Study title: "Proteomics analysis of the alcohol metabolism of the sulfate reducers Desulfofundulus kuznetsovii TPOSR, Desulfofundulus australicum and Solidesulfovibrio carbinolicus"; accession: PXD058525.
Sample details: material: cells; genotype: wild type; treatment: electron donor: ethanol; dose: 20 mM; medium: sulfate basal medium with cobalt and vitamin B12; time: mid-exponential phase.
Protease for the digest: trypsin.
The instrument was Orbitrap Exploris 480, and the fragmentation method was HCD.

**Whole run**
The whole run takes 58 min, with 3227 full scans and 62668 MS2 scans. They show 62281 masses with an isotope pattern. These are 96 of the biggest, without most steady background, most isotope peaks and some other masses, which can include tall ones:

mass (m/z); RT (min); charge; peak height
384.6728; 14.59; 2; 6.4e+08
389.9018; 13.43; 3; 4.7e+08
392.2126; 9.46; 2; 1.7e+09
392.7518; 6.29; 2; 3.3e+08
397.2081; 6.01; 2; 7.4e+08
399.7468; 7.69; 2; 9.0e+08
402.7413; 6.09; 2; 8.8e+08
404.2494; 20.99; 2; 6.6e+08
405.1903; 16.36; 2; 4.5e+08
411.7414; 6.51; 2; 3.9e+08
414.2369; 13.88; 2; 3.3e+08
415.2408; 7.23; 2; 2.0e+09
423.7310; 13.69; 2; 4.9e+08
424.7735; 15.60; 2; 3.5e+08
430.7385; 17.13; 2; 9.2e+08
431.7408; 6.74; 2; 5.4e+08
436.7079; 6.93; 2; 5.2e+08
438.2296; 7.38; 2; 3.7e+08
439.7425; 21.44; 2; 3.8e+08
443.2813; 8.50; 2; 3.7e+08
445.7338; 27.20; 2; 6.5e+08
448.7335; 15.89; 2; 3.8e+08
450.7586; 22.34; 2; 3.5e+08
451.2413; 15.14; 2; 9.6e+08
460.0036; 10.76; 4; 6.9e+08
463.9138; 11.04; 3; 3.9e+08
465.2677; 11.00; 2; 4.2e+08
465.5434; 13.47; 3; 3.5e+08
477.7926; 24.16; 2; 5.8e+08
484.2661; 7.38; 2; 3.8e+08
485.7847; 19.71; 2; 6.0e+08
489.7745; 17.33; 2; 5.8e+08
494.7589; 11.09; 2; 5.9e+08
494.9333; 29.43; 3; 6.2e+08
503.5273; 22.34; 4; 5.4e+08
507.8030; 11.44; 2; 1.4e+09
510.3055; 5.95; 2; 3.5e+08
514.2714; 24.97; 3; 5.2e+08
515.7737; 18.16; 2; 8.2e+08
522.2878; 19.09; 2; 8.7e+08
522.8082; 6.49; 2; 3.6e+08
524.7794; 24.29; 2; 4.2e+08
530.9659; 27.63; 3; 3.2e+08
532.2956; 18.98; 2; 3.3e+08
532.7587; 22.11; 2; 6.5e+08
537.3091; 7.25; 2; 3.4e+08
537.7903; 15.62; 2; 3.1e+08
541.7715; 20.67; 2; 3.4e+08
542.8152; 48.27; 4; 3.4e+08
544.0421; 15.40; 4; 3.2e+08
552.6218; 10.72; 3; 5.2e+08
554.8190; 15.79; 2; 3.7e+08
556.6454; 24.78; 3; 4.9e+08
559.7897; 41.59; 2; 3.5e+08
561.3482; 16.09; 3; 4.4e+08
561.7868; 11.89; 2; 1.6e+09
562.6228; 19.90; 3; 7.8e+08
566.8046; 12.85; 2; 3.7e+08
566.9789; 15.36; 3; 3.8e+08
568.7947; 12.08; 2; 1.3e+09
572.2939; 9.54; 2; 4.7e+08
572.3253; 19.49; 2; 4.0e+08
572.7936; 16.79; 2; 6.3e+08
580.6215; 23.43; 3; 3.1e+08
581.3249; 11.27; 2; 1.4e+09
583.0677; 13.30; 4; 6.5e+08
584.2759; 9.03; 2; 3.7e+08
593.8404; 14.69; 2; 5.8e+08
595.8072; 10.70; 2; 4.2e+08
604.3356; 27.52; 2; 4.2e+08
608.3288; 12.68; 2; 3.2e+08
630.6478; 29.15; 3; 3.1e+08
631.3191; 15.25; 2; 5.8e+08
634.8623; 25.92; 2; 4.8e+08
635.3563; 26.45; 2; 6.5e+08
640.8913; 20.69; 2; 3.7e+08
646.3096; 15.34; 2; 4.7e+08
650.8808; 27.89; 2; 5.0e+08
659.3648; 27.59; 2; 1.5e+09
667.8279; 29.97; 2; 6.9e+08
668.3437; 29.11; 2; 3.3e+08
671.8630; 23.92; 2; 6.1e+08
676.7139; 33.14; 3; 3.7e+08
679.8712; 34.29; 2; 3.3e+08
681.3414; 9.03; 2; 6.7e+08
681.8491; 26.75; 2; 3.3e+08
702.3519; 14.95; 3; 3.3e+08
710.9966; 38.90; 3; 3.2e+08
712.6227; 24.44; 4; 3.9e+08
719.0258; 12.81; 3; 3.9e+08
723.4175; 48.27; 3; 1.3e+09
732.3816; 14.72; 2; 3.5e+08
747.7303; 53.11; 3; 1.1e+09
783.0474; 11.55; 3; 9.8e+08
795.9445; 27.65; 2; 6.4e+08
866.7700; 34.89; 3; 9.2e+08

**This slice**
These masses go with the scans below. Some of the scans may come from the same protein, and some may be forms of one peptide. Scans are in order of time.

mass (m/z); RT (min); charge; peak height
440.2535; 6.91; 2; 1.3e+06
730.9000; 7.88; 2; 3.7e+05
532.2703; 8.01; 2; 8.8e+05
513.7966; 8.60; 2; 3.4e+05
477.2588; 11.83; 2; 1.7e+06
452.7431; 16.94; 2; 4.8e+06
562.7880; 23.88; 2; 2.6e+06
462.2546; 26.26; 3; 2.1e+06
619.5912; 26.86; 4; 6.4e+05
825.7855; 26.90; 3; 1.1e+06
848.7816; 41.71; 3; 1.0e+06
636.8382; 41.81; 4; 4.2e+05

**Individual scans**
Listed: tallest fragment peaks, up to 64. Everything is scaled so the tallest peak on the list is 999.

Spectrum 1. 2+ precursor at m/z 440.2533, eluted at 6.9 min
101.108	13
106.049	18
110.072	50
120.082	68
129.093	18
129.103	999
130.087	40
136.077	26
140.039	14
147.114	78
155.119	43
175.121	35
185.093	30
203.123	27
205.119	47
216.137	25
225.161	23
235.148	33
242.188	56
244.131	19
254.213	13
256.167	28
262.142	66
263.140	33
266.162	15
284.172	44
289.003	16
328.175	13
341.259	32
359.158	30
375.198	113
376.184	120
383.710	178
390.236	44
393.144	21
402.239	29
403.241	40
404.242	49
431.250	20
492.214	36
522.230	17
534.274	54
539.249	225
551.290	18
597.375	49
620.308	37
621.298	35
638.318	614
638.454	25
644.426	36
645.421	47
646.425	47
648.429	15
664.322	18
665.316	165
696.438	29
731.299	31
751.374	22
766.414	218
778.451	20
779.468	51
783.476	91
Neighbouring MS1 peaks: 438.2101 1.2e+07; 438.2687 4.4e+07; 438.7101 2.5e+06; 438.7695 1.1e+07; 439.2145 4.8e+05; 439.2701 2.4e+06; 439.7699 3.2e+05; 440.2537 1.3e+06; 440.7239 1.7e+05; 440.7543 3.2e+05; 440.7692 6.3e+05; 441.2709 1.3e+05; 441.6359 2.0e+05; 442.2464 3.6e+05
Sequences that fit: {"IKVYNDK": "very strong"}
Annotation: 101.108 = imm. K | 129.103 = y1-H2O | 130.087 = y1-NH3 | 136.077 = imm. Y | 147.114 = y1 | 225.161 = b2-NH3 | 242.188 = b2 | 244.131 = y2-H2O | 262.142 = y2 | 263.140 = VY internal | 341.259 = b3 | 359.158 = y3-NH3 | 375.198 = y6-NH3(2+) | 376.184 = y3 | 383.710 = y6(2+) | 393.144 = YND internal | 431.250 = precursor-H2O(2+) | 492.214 = VYND internal | 539.249 = y4 | 620.308 = y5-H2O | 621.298 = y5-NH3 | 638.318 = y5 | 766.414 = y6

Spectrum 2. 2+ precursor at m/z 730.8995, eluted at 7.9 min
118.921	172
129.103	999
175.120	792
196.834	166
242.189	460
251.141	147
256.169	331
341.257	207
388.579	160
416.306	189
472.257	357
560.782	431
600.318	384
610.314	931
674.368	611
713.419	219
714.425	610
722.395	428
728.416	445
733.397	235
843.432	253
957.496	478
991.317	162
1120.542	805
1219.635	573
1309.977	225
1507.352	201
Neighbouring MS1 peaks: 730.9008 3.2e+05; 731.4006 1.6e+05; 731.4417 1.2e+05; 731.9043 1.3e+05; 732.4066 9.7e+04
Against scan 1, this peptide measures about 581.29 Da heavier. Recurring here: that scan's b2 and b3. Shifted by that mass: that scan's y1 to 728.416 (y7 here), y2 to 843.432 (y8 here), y3 to 957.496 (y9 here), y4 to 1120.542 (y10 here), y5 to 1219.635 (y11 here).
Sequences that fit: {"IKVYNDKGAPAER": "very strong"}
Annotation: 175.120 = y1 | 242.189 = b2 | 341.257 = b3 | 472.257 = y4 | 560.782 = y10(2+) | 600.318 = y6 | 610.314 = y11(2+) | 674.368 = y12(2+) | 722.395 = precursor-NH3(2+) | 728.416 = y7 | 733.397 = b6 | 843.432 = y8 | 957.496 = y9 | 1120.542 = y10 | 1219.635 = y11

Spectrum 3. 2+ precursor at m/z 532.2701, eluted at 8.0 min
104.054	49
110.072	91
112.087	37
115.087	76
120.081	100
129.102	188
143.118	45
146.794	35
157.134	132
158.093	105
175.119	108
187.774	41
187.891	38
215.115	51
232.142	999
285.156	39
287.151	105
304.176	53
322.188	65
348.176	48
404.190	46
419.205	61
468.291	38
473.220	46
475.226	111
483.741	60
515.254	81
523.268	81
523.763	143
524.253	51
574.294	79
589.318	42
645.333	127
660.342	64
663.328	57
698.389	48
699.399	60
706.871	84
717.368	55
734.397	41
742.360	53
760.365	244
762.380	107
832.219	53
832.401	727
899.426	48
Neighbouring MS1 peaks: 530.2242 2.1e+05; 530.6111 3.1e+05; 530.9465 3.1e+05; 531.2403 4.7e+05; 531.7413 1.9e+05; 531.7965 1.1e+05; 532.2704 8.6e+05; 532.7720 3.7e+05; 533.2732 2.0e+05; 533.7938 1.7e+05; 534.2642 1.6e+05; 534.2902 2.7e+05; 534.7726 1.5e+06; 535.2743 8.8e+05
Sequences that fit: {"FRDAVAGDGR": "very strong"}
Annotation: 112.087 = imm. R-NH3 | 120.081 = imm. F | 158.093 = y1-NH3 | 175.119 = y1 | 215.115 = y2-NH3 | 232.142 = y2 | 287.151 = b2-NH3 | 304.176 = b2 | 404.190 = y4 | 419.205 = b3 | 473.220 = b4-NH3 | 475.226 = y5 | 523.268 = precursor-H2O(2+) | 523.763 = precursor-NH3(2+) | 574.294 = y6 | 589.318 = b5 | 645.333 = y7 | 660.342 = b6 | 717.368 = b7 | 742.360 = y8-H2O | 760.365 = y8 | 832.401 = b8 | 899.426 = y9-NH3

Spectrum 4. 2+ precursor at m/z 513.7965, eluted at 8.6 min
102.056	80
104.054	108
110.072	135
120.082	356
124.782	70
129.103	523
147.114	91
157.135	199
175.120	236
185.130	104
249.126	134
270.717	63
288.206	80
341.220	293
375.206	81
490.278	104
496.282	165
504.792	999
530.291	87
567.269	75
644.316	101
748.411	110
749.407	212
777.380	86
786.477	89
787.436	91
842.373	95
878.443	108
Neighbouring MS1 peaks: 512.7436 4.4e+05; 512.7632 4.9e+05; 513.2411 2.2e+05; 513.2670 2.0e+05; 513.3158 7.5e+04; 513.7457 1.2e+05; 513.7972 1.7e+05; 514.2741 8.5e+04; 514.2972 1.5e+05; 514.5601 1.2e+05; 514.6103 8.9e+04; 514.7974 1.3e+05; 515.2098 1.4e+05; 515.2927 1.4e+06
Sequences that fit: none found

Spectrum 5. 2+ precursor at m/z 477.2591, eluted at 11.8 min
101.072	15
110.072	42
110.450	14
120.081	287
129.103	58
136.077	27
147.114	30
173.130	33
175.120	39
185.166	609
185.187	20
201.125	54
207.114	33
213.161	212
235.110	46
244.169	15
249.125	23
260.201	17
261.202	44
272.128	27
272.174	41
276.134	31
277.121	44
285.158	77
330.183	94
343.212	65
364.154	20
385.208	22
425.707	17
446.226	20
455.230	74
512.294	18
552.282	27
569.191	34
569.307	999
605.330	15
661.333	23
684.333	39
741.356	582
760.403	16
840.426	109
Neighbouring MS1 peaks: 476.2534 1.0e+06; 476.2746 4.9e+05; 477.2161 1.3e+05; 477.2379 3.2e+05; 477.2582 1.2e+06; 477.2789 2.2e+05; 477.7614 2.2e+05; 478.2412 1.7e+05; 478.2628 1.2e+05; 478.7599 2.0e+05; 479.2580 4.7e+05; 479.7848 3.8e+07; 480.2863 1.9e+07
Sequences that fit: {"LVGDPEAPR": "very strong"}
Annotation: 175.120 = y1 | 185.166 = a2 | 213.161 = b2 | 272.128 = VGD internal | 272.174 = y2 | 285.158 = y5(2+) | 343.212 = y3 | 385.208 = b4 | 455.230 = y4-NH3 | 552.282 = y5-NH3 | 569.307 = y5 | 684.333 = y6 | 741.356 = y7 | 840.426 = y8

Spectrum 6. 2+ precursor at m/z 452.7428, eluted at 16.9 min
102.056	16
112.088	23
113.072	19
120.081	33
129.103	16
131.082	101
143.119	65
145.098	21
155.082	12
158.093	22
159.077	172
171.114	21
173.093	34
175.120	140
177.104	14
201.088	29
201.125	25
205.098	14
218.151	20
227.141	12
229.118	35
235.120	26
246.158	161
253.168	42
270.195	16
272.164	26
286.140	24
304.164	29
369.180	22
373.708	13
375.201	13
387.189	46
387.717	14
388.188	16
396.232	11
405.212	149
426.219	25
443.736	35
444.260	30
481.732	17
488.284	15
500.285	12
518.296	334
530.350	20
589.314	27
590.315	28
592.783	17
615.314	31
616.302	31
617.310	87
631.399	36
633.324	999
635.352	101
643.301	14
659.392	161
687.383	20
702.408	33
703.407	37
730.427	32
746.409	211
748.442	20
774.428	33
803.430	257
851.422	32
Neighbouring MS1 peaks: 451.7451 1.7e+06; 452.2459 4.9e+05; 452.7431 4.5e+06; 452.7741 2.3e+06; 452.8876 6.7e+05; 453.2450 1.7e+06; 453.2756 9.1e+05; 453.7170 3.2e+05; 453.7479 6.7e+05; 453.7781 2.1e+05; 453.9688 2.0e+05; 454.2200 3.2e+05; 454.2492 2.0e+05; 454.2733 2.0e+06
Sequences that fit: {"TGIDLTER": "very strong"}
Annotation: 102.056 = imm. E | 112.088 = imm. R-NH3 | 131.082 = a2 | 143.119 = GI-CO internal | 158.093 = y1-NH3 | 159.077 = b2 | 171.114 = GI internal | 175.120 = y1 | 201.125 = ID-CO internal | 229.118 = ID internal | 272.164 = b3 | 286.140 = GID internal | 304.164 = y2 | 369.180 = b4-H2O | 373.708 = y6(2+) | 387.189 = b4 | 388.188 = y3-NH3 | 405.212 = y3 | 443.736 = precursor-H2O(2+) | 500.285 = y4-H2O | 518.296 = y4 | 615.314 = y5-H2O | 616.302 = y5-NH3 | 633.324 = y5 | 746.409 = y6 | 803.430 = y7
Further peaks fit a co-eluting peptide: IRFLEAR (2+, m/z 452.77): 246.158 = y2 | 270.195 = b2 | 375.201 = y3 | 488.284 = y4 | 530.350 = b4 | 635.352 = y5 | 659.392 = b5 | 730.427 = b6

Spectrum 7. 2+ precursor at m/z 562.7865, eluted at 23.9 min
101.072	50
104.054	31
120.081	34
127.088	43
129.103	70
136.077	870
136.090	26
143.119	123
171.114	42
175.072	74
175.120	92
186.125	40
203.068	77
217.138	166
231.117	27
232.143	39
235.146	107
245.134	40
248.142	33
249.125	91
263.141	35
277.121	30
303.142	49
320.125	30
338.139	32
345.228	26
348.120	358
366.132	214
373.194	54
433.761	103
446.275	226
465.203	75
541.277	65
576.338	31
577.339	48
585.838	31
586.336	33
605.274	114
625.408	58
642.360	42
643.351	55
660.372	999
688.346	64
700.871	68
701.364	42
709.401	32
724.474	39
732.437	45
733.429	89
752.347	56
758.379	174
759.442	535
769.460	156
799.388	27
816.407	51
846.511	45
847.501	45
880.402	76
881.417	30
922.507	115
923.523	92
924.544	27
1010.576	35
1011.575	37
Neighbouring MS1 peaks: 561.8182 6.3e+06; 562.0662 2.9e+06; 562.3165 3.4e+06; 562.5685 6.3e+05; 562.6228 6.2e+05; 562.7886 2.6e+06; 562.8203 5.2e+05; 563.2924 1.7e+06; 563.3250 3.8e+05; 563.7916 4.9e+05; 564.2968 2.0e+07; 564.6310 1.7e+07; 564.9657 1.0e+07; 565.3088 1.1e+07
Sequences that fit: {"DSYVVDTLGR": "very strong"}
Annotation: 136.077 = imm. Y | 143.119 = LG-CO internal | 171.114 = LG internal | 175.072 = a2 | 175.120 = y1 | 203.068 = b2 | 232.143 = y2 | 235.146 = YV-CO internal | 263.141 = YV internal | 338.139 = a3 | 345.228 = y3 | 348.120 = b3-H2O | 366.132 = b3 | 446.275 = y4 | 465.203 = b4 | 642.360 = y6-H2O | 643.351 = y6-NH3 | 660.372 = y6 | 759.442 = y7 | 922.507 = y8
Further peaks fit a co-eluting peptide: MIQFPM(ox)ADR (2+, m/z 562.77): 245.134 = b2 | 373.194 = b3 | 605.274 = y5 | 752.347 = y6 | 880.402 = y7

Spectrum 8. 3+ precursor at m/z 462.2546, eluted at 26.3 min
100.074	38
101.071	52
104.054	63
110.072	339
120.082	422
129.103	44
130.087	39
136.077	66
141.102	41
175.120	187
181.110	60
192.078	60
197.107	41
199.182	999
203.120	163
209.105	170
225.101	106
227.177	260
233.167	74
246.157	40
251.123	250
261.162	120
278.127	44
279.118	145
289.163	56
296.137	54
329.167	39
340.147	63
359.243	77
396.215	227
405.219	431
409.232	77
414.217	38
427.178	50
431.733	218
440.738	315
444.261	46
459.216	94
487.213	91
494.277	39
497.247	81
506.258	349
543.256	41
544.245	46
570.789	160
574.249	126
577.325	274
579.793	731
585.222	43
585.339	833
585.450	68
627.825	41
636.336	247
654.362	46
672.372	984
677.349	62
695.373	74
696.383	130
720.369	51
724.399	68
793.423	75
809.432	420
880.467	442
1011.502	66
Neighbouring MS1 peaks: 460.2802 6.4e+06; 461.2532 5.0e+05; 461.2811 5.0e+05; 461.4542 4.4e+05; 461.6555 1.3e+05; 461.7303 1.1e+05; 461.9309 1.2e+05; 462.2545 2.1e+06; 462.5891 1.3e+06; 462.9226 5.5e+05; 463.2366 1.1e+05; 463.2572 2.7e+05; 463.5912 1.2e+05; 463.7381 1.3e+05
Sequences that fit: {"LLFMAHSPELAR": "very strong"}
Annotation: 104.054 = imm. M | 110.072 = imm. H | 120.082 = imm. F | 175.120 = y1 | 181.110 = AH-CO internal | 199.182 = a2 | 209.105 = AH internal | 225.101 = HS internal | 227.177 = b2 | 233.167 = LF-CO internal | 246.157 = y2 | 251.123 = FM-CO internal | 261.162 = LF internal | 278.127 = AHS-H2O internal | 279.118 = FM internal | 296.137 = AHS internal | 340.147 = MAH internal | 359.243 = y3 | 396.215 = y7-H2O(2+) | 405.219 = y7(2+) | 427.178 = MAHS internal | 431.733 = y8-H2O(2+) | 440.738 = y8(2+) | 487.213 = FMAH internal | 506.258 = y9(2+) | 570.789 = y10-H2O(2+) | 579.793 = y10(2+) | 585.339 = y5 | 627.825 = y11-NH3(2+) | 636.336 = y11(2+) | 654.362 = y6-H2O | 672.372 = y6 | 695.373 = b6-H2O | 809.432 = y7 | 880.467 = y8 | 1011.502 = y9

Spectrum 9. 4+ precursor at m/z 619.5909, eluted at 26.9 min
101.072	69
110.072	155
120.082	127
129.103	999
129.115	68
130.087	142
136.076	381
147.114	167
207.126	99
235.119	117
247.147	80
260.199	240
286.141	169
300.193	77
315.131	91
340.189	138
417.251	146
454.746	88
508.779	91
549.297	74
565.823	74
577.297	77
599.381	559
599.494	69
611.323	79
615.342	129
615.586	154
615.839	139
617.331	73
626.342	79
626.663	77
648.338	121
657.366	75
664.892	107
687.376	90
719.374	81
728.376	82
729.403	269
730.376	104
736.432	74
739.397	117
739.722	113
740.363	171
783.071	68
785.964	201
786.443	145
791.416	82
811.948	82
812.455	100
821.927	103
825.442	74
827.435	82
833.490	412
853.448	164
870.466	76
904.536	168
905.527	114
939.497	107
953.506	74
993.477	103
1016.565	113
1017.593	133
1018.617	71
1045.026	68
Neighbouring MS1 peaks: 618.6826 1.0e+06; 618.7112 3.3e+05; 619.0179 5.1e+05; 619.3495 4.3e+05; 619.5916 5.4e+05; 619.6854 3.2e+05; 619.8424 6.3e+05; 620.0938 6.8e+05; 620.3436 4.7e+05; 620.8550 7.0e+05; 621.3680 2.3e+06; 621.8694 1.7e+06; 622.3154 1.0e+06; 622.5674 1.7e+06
Sequences that fit: {"KYDVAYLKDQAYLAPHPIELK": "very strong"}
Annotation: 101.072 = imm. Q | 110.072 = imm. H | 129.103 = y1-H2O | 130.087 = y1-NH3 | 136.076 = imm. Y | 147.114 = y1 | 207.126 = PH-CO internal | 235.119 = PH internal | 260.199 = y2 | 286.141 = DVA internal | 300.193 = y5(2+) | 315.131 = DQA internal | 340.189 = PIE internal | 417.251 = y7(2+) | 577.297 = b5 | 599.381 = y5 | 615.342 = precursor-NH3(4+) | 648.338 = b11(2+) | 657.366 = y17(3+) | 736.432 = y6 | 739.397 = b19(3+) | 740.363 = b6 | 783.071 = y20(3+) | 811.948 = y14(2+) | 812.455 = y14(2+) M+1 | 821.927 = b14(2+) | 833.490 = y7 | 853.448 = b7 | 870.466 = b15(2+) | 904.536 = y8 | 1017.593 = y9

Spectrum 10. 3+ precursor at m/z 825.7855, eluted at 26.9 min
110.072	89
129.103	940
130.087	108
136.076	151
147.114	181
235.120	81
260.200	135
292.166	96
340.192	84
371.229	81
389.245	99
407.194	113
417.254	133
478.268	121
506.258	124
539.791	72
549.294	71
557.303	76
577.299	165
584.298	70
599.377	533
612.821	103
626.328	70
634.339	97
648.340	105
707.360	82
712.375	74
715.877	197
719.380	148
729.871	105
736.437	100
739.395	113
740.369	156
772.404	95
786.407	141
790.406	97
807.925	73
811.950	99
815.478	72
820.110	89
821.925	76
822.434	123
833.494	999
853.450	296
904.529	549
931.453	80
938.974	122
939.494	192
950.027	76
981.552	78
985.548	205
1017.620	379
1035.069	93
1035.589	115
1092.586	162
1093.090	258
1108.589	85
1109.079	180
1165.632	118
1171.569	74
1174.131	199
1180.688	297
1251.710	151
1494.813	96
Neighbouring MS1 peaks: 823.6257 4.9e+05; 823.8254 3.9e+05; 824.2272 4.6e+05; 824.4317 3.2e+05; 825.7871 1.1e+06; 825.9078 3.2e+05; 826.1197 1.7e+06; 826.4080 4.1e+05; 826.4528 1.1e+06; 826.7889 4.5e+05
The same neutral mass as scan 9, at another charge and at about the same time. Recurring here: scan 9's y1, y2, y5, y6, y7, y7(2+), y8 and y14(2+).
Sequences that fit: {"KYDVAYLKDQAYLAPHPIELK": "very strong"}
Annotation: 110.072 = imm. H | 129.103 = y1-H2O | 130.087 = y1-NH3 | 136.076 = imm. Y | 147.114 = y1 | 235.120 = PH internal | 260.200 = y2 | 292.166 = b2 | 371.229 = y3-H2O | 389.245 = y3 | 407.194 = b3 | 417.254 = y7(2+) | 478.268 = a4 | 506.258 = b4 | 539.791 = b9-H2O(2+) | 577.299 = b5 | 599.377 = y5 | 612.821 = b10(2+) | 648.340 = b11(2+) | 712.375 = a6 | 729.871 = b12(2+) | 736.437 = y6 | 739.395 = y13-NH3(2+) | 740.369 = b6 | 786.407 = b13(2+) | 811.950 = y14(2+) | 815.478 = y7-H2O | 820.110 = precursor-NH3(3+) | 821.925 = b14(2+) | 833.494 = y7 | 853.450 = b7 | 904.529 = y8 | 938.974 = b16(2+) | 950.027 = y16(2+) | 981.552 = b8 | 985.548 = y17(2+) | 1017.620 = y9 | 1035.069 = y18(2+) | 1092.586 = y19(2+) | 1093.090 = y19(2+) M+1 | 1108.589 = b19(2+) | 1165.632 = y20-NH3(2+) | 1174.131 = y20(2+) | 1180.688 = y10 | 1251.710 = y11 | 1494.813 = y13

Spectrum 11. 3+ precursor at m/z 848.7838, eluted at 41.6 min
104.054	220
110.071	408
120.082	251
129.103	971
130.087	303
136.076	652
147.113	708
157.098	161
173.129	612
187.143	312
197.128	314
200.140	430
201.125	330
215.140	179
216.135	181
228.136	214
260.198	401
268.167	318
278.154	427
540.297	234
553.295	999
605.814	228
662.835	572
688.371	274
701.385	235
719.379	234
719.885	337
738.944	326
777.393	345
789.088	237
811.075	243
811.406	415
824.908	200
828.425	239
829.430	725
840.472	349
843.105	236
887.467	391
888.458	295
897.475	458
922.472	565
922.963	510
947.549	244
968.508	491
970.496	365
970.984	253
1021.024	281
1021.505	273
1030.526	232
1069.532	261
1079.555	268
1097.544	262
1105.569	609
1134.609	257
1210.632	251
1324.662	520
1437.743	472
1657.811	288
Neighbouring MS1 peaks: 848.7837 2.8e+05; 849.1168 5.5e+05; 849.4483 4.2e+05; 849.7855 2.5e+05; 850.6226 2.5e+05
Sequences that fit: {"LTAEASKWPADGLVHAYETLLMK": "strong"}
Annotation: 104.054 = imm. M | 110.071 = imm. H | 129.103 = y1-H2O | 130.087 = y1-NH3 | 136.076 = imm. Y | 147.113 = y1 | 187.143 = a2 | 197.128 = b2-H2O | 215.140 = b2 | 216.135 = SK internal | 268.167 = b3-H2O | 278.154 = y2 | 553.295 = y9(2+) | 701.385 = b7 | 829.430 = y15(2+) | 843.105 = precursor-NH3(3+) | 887.467 = b8 | 897.475 = y7 | 922.472 = y16(2+) | 968.508 = y8 | 970.496 = b18(2+) | 1021.024 = b19(2+) | 1021.505 = y18-NH3(2+) | 1105.569 = y9

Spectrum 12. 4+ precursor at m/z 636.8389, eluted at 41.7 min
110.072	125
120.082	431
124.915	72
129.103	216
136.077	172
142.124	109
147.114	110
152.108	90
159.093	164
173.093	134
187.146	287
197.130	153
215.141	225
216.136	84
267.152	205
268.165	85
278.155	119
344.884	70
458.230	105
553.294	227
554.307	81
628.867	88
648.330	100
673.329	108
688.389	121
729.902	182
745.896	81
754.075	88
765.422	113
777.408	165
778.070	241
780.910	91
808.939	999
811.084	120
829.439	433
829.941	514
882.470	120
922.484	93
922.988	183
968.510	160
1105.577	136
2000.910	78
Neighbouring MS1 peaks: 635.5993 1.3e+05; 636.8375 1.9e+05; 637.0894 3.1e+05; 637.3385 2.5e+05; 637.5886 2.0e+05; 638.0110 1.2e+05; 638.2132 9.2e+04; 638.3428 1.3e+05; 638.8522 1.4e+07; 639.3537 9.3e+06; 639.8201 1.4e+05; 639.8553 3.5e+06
Same neutral mass as scan 11, at another charge and at about the same time. Recurring here: that scan's b2, y1, y2, y8, y9, y9(2+), y15(2+) and y16(2+).
Sequences that fit: {"LTAEASKWPADGLVHAYETLLMK": "strong"}
Annotation: 110.072 = imm. H | 129.103 = y1-H2O | 136.077 = imm. Y | 147.114 = y1 | 159.093 = imm. W | 187.146 = a2 | 197.130 = b2-H2O | 215.141 = b2 | 268.165 = b3-H2O | 278.155 = y2 | 553.294 = y9(2+) | 777.408 = y21(3+) | 780.910 = y14(2+) | 811.084 = y22(3+) | 829.439 = y15(2+) | 829.941 = y15(2+) M+1 | 922.484 = y16(2+) | 922.988 = y16(2+) M+1 | 968.510 = y8 | 1105.577 = y9

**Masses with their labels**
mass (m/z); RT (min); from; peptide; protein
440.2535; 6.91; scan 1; IKVYNDK; DUF1722 domain-containing protein (A0A4P6HME1)
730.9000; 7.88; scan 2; IKVYNDKGAPAER; DUF1722 domain-containing protein (A0A4P6HME1)
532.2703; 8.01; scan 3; FRDAVAGDGR; DUF1722 domain-containing protein (A0A4P6HME1)
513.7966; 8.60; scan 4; no label; -
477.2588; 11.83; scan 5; LVGDPEAPR; DUF1722 domain-containing protein (A0A4P6HME1)
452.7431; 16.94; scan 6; TGIDLTER; DUF1722 domain-containing protein (A0A4P6HME1)
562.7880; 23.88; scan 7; DSYVVDTLGR; DUF1722 domain-containing protein (A0A4P6HME1)
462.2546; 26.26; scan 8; LLFMAHSPELAR; DUF1722 domain-containing protein (A0A4P6HME1)
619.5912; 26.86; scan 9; KYDVAYLKDQAYLAPHPIELK; DUF1722 domain-containing protein (A0A4P6HME1)
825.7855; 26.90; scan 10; KYDVAYLKDQAYLAPHPIELK; DUF1722 domain-containing protein (A0A4P6HME1)
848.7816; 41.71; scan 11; LTAEASKWPADGLVHAYETLLMK; DUF1722 domain-containing protein (A0A4P6HME1)
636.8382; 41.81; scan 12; LTAEASKWPADGLVHAYETLLMK; DUF1722 domain-containing protein (A0A4P6HME1)

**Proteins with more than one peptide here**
- Scans 1, 2, 3, 5, 6, 7, 8, 9, 10, 11 and 12: 9 peptides of DUF1722 domain-containing protein (C3Y92_13615, A0A4P6HME1, Solidesulfovibrio carbinolicus). These scans cover residues 27-36, 60-68, 74-81, 115-127, 170-179, 195-206, 211-233 and 294-314 of its 319 residues.